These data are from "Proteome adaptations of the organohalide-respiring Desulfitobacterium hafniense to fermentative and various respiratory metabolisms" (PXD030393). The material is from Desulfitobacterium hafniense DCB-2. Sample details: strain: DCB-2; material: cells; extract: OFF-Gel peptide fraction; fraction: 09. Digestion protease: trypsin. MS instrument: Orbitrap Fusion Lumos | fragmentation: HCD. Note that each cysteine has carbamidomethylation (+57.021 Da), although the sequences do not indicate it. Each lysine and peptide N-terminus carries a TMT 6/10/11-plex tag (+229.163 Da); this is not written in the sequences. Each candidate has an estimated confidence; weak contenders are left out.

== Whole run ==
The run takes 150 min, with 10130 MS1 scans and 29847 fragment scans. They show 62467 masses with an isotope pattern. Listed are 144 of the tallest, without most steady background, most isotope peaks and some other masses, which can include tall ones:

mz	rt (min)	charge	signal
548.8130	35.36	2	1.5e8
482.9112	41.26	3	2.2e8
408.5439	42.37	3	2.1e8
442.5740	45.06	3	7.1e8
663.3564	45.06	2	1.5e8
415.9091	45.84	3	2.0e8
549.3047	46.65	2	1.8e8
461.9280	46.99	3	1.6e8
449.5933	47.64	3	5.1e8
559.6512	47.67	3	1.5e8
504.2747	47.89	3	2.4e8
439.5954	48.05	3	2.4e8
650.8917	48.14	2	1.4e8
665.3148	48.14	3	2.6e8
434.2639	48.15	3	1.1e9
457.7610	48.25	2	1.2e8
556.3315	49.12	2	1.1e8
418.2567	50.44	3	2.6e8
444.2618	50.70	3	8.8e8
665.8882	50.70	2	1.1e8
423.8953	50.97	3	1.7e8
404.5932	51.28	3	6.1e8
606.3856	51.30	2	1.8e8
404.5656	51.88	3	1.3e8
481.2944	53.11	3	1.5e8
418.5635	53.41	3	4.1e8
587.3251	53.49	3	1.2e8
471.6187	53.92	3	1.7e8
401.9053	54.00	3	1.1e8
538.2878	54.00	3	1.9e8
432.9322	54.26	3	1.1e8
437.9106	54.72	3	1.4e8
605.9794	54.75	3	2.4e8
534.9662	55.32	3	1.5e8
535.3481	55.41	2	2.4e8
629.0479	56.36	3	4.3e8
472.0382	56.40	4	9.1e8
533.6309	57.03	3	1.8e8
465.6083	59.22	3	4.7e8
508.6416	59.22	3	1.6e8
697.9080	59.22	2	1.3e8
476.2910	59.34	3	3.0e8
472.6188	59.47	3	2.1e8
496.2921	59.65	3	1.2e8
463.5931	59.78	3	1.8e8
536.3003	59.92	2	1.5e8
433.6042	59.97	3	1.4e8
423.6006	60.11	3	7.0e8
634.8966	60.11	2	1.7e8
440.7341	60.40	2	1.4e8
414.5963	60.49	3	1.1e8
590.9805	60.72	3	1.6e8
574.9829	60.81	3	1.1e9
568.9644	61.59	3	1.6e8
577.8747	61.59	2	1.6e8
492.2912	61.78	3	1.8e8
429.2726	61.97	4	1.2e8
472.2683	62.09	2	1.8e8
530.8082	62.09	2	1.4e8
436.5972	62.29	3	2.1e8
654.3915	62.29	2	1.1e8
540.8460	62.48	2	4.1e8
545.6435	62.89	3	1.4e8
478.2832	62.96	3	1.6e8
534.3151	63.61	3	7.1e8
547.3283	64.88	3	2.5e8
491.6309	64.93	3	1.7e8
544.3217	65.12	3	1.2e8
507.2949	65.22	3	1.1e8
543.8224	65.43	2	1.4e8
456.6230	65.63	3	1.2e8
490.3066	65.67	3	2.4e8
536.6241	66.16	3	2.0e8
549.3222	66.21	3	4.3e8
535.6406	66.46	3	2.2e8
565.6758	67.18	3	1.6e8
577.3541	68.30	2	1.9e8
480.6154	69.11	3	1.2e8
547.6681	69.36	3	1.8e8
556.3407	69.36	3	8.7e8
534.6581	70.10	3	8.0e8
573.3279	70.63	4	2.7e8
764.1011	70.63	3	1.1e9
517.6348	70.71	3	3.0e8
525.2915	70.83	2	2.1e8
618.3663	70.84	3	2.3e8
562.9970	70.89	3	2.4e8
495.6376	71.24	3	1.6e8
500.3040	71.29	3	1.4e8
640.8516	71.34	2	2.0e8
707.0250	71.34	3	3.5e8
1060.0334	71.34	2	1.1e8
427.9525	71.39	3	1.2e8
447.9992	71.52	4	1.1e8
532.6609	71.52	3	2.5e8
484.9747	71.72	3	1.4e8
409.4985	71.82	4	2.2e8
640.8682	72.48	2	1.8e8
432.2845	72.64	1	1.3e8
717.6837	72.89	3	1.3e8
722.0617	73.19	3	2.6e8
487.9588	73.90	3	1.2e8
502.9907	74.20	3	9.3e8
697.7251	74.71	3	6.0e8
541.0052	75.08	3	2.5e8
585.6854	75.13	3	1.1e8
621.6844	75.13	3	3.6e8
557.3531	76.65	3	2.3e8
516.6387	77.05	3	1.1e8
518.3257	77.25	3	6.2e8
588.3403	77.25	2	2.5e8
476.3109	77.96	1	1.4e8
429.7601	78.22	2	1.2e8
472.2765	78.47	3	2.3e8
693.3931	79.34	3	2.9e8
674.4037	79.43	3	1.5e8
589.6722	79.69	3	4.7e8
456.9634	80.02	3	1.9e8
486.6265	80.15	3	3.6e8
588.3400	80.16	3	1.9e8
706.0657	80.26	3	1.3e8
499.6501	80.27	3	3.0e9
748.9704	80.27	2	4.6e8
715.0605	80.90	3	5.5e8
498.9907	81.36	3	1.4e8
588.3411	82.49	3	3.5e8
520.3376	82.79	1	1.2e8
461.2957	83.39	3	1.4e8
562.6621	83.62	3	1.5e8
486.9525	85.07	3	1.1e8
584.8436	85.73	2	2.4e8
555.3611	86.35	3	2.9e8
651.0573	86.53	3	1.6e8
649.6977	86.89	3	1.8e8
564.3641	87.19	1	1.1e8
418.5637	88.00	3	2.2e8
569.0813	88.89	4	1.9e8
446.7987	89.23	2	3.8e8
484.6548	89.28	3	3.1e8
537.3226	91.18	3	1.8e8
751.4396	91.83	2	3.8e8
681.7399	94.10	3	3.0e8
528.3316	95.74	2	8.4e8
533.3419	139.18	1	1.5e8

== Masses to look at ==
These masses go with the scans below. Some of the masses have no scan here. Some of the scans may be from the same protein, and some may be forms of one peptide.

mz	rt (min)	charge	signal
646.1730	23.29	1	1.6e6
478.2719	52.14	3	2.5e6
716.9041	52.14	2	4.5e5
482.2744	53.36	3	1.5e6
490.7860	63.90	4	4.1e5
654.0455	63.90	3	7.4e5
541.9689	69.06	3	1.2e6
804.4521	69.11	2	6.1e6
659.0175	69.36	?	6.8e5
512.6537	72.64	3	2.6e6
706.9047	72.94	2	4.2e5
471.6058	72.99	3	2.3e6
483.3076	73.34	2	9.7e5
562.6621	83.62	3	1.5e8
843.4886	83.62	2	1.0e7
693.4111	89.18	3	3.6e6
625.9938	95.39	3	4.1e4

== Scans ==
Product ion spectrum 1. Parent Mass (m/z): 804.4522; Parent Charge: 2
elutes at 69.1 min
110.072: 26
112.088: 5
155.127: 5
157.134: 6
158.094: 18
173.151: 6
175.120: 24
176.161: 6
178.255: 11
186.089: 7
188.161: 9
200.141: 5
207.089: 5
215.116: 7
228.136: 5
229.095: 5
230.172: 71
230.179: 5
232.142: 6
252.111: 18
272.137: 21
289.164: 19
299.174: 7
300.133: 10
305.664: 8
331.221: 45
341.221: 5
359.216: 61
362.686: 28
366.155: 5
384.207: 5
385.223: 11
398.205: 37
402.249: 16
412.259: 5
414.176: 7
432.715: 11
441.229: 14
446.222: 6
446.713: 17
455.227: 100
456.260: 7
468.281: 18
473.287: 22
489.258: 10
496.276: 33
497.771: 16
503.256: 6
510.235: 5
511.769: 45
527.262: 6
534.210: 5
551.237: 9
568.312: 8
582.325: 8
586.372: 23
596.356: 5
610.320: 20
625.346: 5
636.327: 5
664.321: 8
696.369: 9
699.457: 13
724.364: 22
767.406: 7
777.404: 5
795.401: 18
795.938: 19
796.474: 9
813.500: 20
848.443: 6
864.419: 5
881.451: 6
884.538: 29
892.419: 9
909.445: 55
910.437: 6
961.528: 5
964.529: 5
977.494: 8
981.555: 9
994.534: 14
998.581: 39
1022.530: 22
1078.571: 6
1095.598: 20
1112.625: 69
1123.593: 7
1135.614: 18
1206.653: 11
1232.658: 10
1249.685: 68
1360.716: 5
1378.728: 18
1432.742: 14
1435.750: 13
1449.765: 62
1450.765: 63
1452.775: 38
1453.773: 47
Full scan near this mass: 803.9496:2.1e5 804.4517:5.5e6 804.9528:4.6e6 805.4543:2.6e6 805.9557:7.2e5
Call: EHNNANILALGGR (99%)
Annotation: 455.227 (b6^2), 230.172 (cleaved tag), 1112.625 (y11), 1249.685 (y12), 359.216 (b1), 909.445 (b6), 331.221 (a1), 511.769 (b7^2), 998.581 (y10), 496.276 (b2), 884.538 (y9), 110.072 (immonium H), 175.120 (y1), 586.372 (y6), 473.287 (y5), 724.364 (b4), 1022.530 (b7), 272.137 (y3-17), 813.500 (y8), 1095.598 (y11-17), 610.320 (b3), 795.938 (prec-17^2), 289.164 (y3), 468.281 (a2), 1135.614 (b8), 158.094 (y1-17), 795.401 (b5), 252.111 (int HN), 446.713 (b6-17^2), 402.249 (y4), 994.534 (a7), 699.457 (y7), 385.223 (y4-17), 1206.653 (b9), 1232.658 (y12-17), 300.133 (int NNA), 796.474 (y8-17), 981.555 (y10-17), 892.419 (b6-17), 696.369 (a4), 568.312 (b8^2), 582.325 (a3), 414.176 (int NNAN), 299.174 (int ANI), 767.406 (a5), 186.089 (int NA), 215.116 (y2-17), 456.260 (y5-17), 503.256 (b7-17^2), 232.142 (y2), 881.451 (a6), 446.222 (b6-18^2), 228.136 (int NI), 625.346 (y12^2), 412.259 (int ANIL), 366.155 (int HNN), 112.088 (immonium R-17), 200.141 (int NI-28), 229.095 (int NN), 341.221 (int NIL)

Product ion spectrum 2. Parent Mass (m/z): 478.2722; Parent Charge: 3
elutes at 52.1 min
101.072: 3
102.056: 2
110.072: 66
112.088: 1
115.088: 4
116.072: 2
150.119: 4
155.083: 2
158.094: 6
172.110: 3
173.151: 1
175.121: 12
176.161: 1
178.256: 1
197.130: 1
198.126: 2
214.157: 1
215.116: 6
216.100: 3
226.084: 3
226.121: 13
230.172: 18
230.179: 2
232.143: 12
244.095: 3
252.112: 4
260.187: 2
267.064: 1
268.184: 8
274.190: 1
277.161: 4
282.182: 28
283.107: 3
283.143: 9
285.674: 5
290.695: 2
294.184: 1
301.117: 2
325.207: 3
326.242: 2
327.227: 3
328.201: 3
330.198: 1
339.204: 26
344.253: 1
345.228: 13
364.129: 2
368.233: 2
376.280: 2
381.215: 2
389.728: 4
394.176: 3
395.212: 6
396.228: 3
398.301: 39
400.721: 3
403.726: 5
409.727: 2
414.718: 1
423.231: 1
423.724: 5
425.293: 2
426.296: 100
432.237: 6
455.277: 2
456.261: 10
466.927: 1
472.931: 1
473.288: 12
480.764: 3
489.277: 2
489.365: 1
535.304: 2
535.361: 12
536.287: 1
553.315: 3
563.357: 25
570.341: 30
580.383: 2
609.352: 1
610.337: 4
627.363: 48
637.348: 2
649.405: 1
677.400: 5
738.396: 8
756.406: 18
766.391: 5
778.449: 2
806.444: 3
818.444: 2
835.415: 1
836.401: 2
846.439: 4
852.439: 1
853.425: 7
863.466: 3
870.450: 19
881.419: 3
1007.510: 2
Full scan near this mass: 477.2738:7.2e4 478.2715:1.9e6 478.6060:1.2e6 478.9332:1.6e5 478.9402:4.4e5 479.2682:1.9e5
Call: PVHNEGPQIGR (99%)
Annotation: 426.296 (b2), 110.072 (immonium H), 627.363 (y6), 398.301 (a2), 570.341 (y5), 282.182 (b3^2), 339.204 (b4^2), 563.357 (b3), 870.450 (y8), 230.172 (cleaved tag), 756.406 (y7), 226.121 (int PQ), 345.228 (y3), 535.361 (a3), 473.288 (y4), 175.121 (y1), 232.143 (y2), 456.261 (y4-17), 283.143 (int GPQ), 738.396 (y7-18), 853.425 (y8-17), 432.237 (b6^2), 395.212 (b5-17^2), 215.116 (y2-17), 158.094 (y1-17), 403.726 (b5^2), 285.674 (y5^2), 423.724 (b6-17^2), 677.400 (b4), 252.112 (int HN), 277.161 (y5-17^2), 846.439 (b6-17), 610.337 (y6-17), 244.095 (int NE), 101.072 (immonium Q), 806.444 (b5), 283.107 (int NEG-18), 480.764 (b7^2), 863.466 (b6), 327.227 (b1), 396.228 (int GPQI), 328.201 (y3-17), 226.084 (int NE-18), 553.315 (y5-17), 216.100 (int NE-28), 455.277 (y4-18), 1007.510 (y9), 155.083 (int GP), 198.126 (int PQ-28), 301.117 (int NEG), 778.449 (a5), 102.056 (immonium E), 112.088 (immonium R-17), 649.405 (a4), 423.231 (b6-18^2), 330.198 (b4-18^2), 852.439 (y8-18)

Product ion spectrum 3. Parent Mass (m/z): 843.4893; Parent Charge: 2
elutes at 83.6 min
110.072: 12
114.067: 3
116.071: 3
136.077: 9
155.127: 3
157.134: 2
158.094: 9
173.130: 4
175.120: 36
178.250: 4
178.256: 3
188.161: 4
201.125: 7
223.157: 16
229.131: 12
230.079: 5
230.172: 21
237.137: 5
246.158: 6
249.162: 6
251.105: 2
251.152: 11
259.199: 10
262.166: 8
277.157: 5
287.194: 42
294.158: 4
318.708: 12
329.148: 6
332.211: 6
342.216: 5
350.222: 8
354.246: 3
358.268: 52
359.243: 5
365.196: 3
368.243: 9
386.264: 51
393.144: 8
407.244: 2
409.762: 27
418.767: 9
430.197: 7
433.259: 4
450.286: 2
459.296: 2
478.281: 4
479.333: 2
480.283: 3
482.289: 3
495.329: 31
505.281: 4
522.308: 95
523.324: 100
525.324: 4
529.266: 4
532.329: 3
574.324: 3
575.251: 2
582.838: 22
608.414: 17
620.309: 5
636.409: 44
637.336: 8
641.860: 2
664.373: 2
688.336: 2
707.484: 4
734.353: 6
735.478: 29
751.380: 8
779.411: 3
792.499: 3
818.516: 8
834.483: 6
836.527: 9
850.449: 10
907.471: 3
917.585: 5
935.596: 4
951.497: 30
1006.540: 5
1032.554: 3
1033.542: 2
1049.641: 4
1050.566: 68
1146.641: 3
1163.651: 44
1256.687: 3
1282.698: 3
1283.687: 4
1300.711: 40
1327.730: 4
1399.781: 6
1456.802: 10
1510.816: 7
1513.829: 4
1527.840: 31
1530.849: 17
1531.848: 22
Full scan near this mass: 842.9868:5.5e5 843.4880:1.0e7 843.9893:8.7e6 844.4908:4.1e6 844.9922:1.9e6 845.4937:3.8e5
Call: GVHIVTVNDYLAR (99%)
Annotation: 523.324 (b3), 522.308 (y4), 1050.566 (y9), 358.268 (a2), 386.264 (b2), 1163.651 (y10), 636.409 (b4), 287.194 (b1), 1300.711 (y11), 175.120 (y1), 495.329 (a3), 951.497 (y8), 735.478 (b5), 409.762 (b6-18^2), 582.838 (b9^2), 230.172 (cleaved tag), 608.414 (a4), 223.157 (int HI-28), 110.072 (immonium H), 229.131 (y2-17), 251.152 (int HI), 850.449 (y7), 259.199 (a1), 836.527 (b6), 136.077 (immonium Y), 418.767 (b6^2), 158.094 (y1-17), 818.516 (b6-18), 751.380 (y6), 637.336 (y5), 350.222 (int VHI), 393.144 (int NDY), 430.197 (int TVND), 201.125 (int VT), 246.158 (y2), 249.162 (int YL-28), 1399.781 (y12), 734.353 (y6-17), 834.483 (prec-18^2), 329.148 (int VND), 359.243 (y3), 342.216 (y3-17), 237.137 (int VH), 277.157 (int YL), 620.309 (y5-17), 917.585 (b7-18), 230.079 (int ND), 173.130 (int VT-28), 1327.730 (b10), 1283.687 (y11-17), 935.596 (b7), 505.281 (y4-17), 707.484 (a5), 525.324 (b8^2), 1049.641 (b8), 1282.698 (y11-18), 1032.554 (y9-18), 574.324 (b9-17^2), 664.373 (b10^2), 1033.542 (y9-17), 459.296 (b7-18^2), 641.860 (y11-18^2)

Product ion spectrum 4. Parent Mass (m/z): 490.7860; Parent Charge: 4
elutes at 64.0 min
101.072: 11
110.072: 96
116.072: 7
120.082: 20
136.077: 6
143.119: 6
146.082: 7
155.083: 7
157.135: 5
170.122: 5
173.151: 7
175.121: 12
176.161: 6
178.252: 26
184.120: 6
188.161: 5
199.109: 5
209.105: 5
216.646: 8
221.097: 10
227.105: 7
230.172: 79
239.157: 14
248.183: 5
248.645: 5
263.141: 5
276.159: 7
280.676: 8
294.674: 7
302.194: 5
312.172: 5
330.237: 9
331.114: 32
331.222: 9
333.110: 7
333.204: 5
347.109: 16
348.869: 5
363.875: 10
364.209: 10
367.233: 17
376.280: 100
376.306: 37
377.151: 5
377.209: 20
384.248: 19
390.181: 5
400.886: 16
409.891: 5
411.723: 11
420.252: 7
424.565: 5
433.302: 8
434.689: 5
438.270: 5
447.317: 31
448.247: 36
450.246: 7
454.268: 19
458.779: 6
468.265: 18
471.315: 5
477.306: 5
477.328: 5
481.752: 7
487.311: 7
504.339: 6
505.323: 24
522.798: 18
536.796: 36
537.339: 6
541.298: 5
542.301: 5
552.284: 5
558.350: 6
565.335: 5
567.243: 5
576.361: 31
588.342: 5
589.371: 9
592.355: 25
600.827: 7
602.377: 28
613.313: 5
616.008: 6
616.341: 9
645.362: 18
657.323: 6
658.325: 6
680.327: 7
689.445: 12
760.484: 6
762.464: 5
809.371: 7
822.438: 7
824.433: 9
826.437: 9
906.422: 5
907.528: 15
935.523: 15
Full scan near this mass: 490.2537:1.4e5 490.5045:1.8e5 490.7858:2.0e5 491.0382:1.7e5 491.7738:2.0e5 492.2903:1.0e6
Call: RYSEGLHQAIEAK (99%)
Annotation: 376.280 (y1), 110.072 (immonium H), 230.172 (cleaved tag), 536.796 (b7^2), 447.317 (y2), 576.361 (y3), 468.265 (b6^2), 400.886 (b8^3), 907.528 (a6), 935.523 (b6), 689.445 (y4), 411.723 (b5^2), 101.072 (immonium Q), 600.827 (b8^2), 822.438 (b5), 136.077 (immonium Y), 760.484 (y5), 558.350 (y3-18), 424.565 (b9^3)

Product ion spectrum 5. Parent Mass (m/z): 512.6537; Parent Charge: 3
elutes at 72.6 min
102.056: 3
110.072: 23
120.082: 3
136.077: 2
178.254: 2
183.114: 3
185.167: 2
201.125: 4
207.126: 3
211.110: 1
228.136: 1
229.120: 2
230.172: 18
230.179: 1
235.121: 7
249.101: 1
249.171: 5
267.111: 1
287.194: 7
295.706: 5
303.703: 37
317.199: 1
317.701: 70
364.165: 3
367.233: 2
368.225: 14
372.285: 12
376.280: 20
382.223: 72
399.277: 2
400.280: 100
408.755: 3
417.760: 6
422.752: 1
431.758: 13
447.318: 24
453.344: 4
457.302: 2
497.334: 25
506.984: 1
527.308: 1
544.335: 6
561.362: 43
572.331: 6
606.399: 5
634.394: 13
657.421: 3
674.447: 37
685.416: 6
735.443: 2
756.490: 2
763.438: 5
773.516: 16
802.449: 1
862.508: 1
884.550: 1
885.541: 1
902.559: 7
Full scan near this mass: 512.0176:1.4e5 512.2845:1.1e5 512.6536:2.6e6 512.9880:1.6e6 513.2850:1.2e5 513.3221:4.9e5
Call: GIPHQ[Deamidated]VLNAK (99%)
Annotation: 400.280 (b2), 382.223 (b5^2), 317.701 (b4^2), 561.362 (y3), 674.447 (y4), 497.334 (b3), 447.318 (y2), 110.072 (immonium H), 376.280 (y1), 230.172 (cleaved tag), 773.516 (y5), 431.758 (b6^2), 634.394 (b4), 372.285 (a2), 902.559 (y6), 287.194 (b1), 235.121 (int PH), 572.331 (b9-17^2), 544.335 (y3-17), 763.438 (b5), 606.399 (a4), 201.125 (int Q[Deamidated]V-28), 364.165 (int PHQ[Deamidated]), 207.126 (int PH-28), 657.421 (y4-17), 735.443 (a5), 229.120 (int Q[Deamidated]V), 756.490 (y5-17), 885.541 (y6-17), 228.136 (int LN), 267.111 (int HQ[Deamidated]), 862.508 (b6), 422.752 (b6-18^2), 506.984 (prec-17^3)

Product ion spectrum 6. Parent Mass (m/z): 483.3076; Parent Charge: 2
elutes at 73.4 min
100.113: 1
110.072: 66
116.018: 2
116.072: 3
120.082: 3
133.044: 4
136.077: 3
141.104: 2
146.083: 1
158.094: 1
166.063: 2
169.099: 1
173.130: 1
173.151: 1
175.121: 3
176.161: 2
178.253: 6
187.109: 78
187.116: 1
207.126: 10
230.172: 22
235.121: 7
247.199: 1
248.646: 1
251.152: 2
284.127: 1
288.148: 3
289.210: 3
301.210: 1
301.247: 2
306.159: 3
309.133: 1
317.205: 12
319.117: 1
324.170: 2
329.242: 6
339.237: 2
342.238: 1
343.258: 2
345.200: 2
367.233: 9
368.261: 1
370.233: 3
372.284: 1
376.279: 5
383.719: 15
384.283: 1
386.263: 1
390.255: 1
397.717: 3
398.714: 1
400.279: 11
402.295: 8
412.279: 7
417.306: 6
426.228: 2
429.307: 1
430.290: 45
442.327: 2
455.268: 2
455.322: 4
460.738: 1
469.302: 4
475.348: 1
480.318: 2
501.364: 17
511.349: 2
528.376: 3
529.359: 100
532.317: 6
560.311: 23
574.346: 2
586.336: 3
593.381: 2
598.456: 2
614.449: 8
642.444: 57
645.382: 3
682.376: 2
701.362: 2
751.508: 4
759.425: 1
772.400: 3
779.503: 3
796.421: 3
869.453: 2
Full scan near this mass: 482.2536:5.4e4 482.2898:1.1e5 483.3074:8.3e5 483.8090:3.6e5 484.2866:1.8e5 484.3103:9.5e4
Call: SLVIHPA (80%)
Annotation: 529.359 (b3), 187.109 (y2), 110.072 (immonium H), 642.444 (b4), 430.290 (b2), 230.172 (cleaved tag), 501.364 (a3), 317.205 (b1), 207.126 (int HP-28), 402.295 (a2), 614.449 (a4), 412.279 (b2-18), 235.121 (int HP), 751.508 (a5), 306.159 (y3-18), 779.503 (b5), 289.210 (a1), 324.170 (y3), 511.349 (b3-18), 251.152 (int IH), 169.099 (y2-18), 390.255 (b5^2)

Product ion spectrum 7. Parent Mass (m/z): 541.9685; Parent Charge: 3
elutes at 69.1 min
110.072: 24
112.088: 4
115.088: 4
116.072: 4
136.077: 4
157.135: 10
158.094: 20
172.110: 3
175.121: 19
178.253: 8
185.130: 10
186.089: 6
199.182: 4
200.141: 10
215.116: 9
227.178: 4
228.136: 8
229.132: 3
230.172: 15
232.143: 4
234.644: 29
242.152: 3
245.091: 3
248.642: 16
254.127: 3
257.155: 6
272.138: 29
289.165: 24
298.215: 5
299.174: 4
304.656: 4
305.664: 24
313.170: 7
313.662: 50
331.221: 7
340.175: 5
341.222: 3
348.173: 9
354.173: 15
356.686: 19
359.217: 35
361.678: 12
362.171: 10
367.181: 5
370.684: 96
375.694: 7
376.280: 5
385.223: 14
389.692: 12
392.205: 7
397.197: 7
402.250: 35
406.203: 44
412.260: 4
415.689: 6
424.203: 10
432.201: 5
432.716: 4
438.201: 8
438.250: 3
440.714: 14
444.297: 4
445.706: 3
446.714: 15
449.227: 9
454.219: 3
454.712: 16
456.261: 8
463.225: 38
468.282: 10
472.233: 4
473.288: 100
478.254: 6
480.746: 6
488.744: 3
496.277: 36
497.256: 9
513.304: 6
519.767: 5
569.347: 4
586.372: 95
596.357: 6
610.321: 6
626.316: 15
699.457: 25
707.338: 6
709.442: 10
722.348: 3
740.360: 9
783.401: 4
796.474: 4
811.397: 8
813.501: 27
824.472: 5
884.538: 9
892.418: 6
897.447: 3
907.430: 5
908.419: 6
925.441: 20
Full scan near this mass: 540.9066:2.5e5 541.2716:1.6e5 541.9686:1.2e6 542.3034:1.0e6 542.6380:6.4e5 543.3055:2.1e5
Call: unassigned

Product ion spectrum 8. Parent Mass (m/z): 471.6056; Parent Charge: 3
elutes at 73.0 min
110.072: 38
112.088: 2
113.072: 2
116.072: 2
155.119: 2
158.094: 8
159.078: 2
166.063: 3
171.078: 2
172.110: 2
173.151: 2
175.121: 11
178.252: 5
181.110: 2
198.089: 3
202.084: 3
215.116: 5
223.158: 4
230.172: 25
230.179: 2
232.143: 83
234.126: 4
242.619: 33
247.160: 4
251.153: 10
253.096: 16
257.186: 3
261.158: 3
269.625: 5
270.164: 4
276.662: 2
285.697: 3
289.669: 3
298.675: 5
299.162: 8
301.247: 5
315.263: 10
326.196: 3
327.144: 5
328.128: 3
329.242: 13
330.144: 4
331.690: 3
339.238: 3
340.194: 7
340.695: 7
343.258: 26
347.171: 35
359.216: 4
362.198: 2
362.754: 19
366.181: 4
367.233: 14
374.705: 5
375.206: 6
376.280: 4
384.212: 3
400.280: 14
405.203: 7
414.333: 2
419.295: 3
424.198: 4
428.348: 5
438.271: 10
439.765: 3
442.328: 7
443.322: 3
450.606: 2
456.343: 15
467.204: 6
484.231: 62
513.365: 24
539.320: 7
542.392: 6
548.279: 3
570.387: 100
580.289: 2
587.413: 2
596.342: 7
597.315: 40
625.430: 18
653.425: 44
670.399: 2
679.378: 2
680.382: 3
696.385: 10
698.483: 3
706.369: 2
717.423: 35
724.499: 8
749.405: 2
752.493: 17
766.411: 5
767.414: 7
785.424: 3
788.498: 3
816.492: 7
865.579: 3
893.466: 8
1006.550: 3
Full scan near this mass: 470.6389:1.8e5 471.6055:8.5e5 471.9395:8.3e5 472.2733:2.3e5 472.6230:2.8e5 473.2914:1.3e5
Call: LIGGM[Oxidation]VLHDGR (99%)
Annotation: 570.387 (b4), 232.143 (y2), 484.231 (y4), 653.425 (b5-64), 597.315 (y5), 110.072 (immonium H), 347.171 (y3), 717.423 (b5), 242.619 (y4^2), 343.258 (b1), 230.172 (cleaved tag), 513.365 (b3), 752.493 (b6-64), 253.096 (int HD), 456.343 (b2), 175.121 (y1), 251.153 (int LH), 696.385 (y6), 315.263 (a1), 158.094 (y1-17), 299.162 (y5^2), 893.466 (y9-64), 816.492 (b6), 542.392 (a4), 467.204 (y4-17), 215.116 (y2-17), 428.348 (a2), 330.144 (y3-17), 366.181 (int LHD), 223.158 (int LH-28), 1006.550 (y10-64), 865.579 (b7-64), 788.498 (a6), 580.289 (y5-17), 112.088 (immonium R-17)

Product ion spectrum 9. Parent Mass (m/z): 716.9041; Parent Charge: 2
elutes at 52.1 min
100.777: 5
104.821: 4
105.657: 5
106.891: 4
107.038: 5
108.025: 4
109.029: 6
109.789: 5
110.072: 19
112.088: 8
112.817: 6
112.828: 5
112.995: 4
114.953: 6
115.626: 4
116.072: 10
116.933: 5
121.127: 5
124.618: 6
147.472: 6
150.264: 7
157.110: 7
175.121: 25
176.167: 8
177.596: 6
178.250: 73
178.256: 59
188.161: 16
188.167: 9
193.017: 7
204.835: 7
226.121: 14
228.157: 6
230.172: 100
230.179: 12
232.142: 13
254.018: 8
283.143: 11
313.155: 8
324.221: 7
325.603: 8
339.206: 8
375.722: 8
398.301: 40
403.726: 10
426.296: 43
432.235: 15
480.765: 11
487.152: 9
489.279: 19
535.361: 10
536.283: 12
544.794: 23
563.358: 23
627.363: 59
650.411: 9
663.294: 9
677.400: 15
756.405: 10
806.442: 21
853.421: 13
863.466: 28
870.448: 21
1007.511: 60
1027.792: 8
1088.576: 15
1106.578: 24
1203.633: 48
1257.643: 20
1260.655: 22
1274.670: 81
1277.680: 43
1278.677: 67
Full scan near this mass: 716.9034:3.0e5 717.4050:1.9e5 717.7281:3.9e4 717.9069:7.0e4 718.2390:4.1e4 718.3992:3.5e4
The same neutral mass as scan 2, at another charge and at about the same time. Shared peaks include that scan's b6^2, b7^2, y1, y2, y6, y7, y8 and y9.
Call: PVHNEGPQIGR (99%)
Annotation: 230.172 (cleaved tag), 1007.511 (y9), 627.363 (y6), 426.296 (b2), 398.301 (a2), 863.466 (b6), 175.121 (y1), 1106.578 (y10), 544.794 (b8^2), 563.358 (b3), 806.442 (b5), 870.448 (y8), 110.072 (immonium H), 1088.576 (b8), 432.235 (b6^2), 677.400 (b4), 232.142 (y2), 853.421 (y8-17), 536.283 (b8-17^2), 283.143 (int GPQ), 480.765 (b7^2), 403.726 (b5^2), 756.405 (y7), 535.361 (a3), 339.206 (int PQI), 112.088 (immonium R-17), 157.110 (y1-18)

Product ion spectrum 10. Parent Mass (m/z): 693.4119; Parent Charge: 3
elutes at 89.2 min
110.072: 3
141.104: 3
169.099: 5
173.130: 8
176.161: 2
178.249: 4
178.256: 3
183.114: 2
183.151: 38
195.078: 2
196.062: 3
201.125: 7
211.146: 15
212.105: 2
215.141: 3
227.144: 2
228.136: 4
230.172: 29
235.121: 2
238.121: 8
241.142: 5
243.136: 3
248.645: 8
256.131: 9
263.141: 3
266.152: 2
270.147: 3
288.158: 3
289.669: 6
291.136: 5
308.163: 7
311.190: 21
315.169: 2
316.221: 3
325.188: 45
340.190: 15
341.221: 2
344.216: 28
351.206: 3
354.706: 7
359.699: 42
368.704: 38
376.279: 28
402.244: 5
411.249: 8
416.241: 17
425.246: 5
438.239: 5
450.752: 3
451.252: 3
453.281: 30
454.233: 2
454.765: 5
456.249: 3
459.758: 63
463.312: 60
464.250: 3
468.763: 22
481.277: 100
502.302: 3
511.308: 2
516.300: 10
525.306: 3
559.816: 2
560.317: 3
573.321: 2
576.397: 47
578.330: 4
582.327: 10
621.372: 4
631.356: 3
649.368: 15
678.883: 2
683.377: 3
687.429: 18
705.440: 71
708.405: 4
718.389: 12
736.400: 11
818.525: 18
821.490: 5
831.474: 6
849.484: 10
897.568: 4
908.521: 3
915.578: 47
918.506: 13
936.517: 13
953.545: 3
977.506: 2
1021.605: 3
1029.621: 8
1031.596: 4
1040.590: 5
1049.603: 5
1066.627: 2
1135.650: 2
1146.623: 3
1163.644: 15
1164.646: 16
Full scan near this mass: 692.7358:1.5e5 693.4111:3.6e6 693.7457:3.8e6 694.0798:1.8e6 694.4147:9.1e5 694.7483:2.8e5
Call: NHPASLSLNPIELSK (99%)
Annotation: 481.277 (b2), 705.440 (y4), 459.758 (b7-18^2), 463.312 (y2), 576.397 (y3), 915.578 (y6), 325.188 (b4^2), 359.699 (b5-18^2), 368.704 (b5^2), 183.151 (int PI-28), 453.281 (a2), 230.172 (cleaved tag), 376.279 (y1), 344.216 (b1), 468.763 (b7^2), 818.525 (y5), 687.429 (y4-18), 416.241 (b6-18^2), 1164.646 (b9 iso1), 1163.644 (b9), 211.146 (int PI), 340.190 (int PIE), 649.368 (b4), 918.506 (b7-18), 936.517 (b7), 718.389 (b5-18), 736.400 (b5), 582.327 (b9^2), 516.300 (b8-18^2), 849.484 (b6), 256.131 (int PAS), 1029.621 (y7), 238.121 (int PAS-18), 173.130 (int SL-28), 201.125 (int SL), 831.474 (b6-18), 289.669 (b3^2), 169.099 (int PA), 1049.603 (b8), 241.142 (b2^2), 425.246 (b6^2), 821.490 (a6), 621.372 (a4), 708.405 (a5), 578.330 (b3), 1031.596 (b8-18), 228.136 (int LN), 897.568 (y6-18), 1021.605 (a8), 908.521 (a7), 110.072 (immonium H), 288.158 (int SLS), 1146.623 (b9-17), 464.250 (b2-17), 525.306 (b8^2), 560.317 (b3-18), 456.249 (int PASLS), 243.136 (int IE), 631.356 (b4-18), 270.147 (int SLS-18), 141.104 (int PA-28), 215.141 (int IE-28), 316.221 (a1), 183.114 (int SL-18), 1135.650 (a9), 678.883 (b11-17^2), 235.121 (int HP), 573.321 (b9-18^2), 315.169 (int SLN), 454.233 (int NPIE), 212.105 (int NP)

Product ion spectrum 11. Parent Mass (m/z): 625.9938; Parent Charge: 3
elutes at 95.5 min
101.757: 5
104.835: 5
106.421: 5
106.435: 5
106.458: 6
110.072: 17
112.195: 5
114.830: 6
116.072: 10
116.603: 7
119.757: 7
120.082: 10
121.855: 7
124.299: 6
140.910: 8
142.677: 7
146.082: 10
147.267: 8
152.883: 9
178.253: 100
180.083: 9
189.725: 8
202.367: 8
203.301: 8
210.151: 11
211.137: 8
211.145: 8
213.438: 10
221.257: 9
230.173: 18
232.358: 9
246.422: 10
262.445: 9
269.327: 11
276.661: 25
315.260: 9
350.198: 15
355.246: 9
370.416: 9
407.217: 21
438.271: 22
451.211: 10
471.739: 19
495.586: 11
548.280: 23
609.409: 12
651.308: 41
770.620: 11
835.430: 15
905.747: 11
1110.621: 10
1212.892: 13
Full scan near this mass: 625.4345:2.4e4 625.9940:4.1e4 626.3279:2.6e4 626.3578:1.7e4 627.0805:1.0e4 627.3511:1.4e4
Call: unknown

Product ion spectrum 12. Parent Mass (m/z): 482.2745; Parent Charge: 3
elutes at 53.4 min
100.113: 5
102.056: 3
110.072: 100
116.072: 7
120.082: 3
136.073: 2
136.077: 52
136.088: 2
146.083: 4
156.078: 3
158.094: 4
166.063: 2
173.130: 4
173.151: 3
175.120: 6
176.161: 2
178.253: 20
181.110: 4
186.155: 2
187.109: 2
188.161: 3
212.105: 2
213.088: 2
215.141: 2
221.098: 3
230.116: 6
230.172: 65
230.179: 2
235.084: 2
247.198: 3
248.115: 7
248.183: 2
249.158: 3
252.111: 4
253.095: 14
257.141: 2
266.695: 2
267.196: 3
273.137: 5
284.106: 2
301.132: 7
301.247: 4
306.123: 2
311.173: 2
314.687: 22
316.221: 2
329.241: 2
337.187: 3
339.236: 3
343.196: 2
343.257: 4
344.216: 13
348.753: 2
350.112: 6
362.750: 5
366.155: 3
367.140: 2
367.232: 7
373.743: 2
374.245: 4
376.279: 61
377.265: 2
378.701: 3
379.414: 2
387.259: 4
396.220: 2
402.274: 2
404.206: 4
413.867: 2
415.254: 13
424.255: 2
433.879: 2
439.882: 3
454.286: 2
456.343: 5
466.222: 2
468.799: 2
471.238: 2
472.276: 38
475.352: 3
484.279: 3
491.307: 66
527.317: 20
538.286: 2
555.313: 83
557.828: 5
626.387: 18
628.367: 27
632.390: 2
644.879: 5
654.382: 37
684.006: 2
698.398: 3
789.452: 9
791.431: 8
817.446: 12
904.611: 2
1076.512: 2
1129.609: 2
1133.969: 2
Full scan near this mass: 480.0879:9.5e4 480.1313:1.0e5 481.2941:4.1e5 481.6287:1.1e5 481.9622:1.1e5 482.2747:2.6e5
Call: MM[Oxidation]LAVYDK (55%); alternatively M[Oxidation]MLAVYDK (25%)
Too few site-determining ions to place the modification firmly.
Annotation, assuming the first: 491.307 (y2), 230.172 (cleaved tag), 376.279 (y1), 136.077 (immonium Y), 628.367 (b4-64), 791.431 (b5)

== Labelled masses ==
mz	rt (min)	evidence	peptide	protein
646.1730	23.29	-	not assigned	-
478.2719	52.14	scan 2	PVHNEGPQIGR	secA
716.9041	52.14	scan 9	PVHNEGPQIGR	secA
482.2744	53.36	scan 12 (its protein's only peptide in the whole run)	MM[Oxidation]LAVYDK (uncertain)	FAD linked oxidase domain protein (B8FVY6), if the peptide is right (rests on one peptide)
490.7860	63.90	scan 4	RYSEGLHQAIEAK	secA
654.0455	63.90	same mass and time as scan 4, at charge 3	RYSEGLHQAIEAK	secA
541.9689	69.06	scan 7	not assigned	-
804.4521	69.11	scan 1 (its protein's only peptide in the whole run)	EHNNANILALGGR	Sugar-phosphate isomerase, RpiB/LacA/LacB family (B8FZ71) (rests on one peptide)
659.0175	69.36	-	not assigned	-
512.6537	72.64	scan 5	GIPHQ[Deamidated]VLNAK	secA
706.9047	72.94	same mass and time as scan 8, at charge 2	LIGGM[Oxidation]VLHDGR	secA
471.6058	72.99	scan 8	LIGGM[Oxidation]VLHDGR	secA
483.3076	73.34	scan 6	SLVIHPA (uncertain)	O-acetylhomoserine/O-acetylserine sulfhydrylase (B8G0Z0), if the peptide is right
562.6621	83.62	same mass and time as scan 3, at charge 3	GVHIVTVNDYLAR	secA
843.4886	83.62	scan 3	GVHIVTVNDYLAR	secA
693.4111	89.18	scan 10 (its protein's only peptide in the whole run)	NHPASLSLNPIELSK	PAS modulated sigma54 specific transcriptional regulator, Fis family (B8FQL8) (rests on one peptide)
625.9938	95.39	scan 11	not assigned	-

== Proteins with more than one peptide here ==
- Scans 2, 3, 4, 5, 8 and 9: 5 peptides of Protein translocase subunit SecA (secA, Q24MT3). These scans cover residues 85-95, 122-134, 327-339, 452-461 and 804-814 of its 834 residues.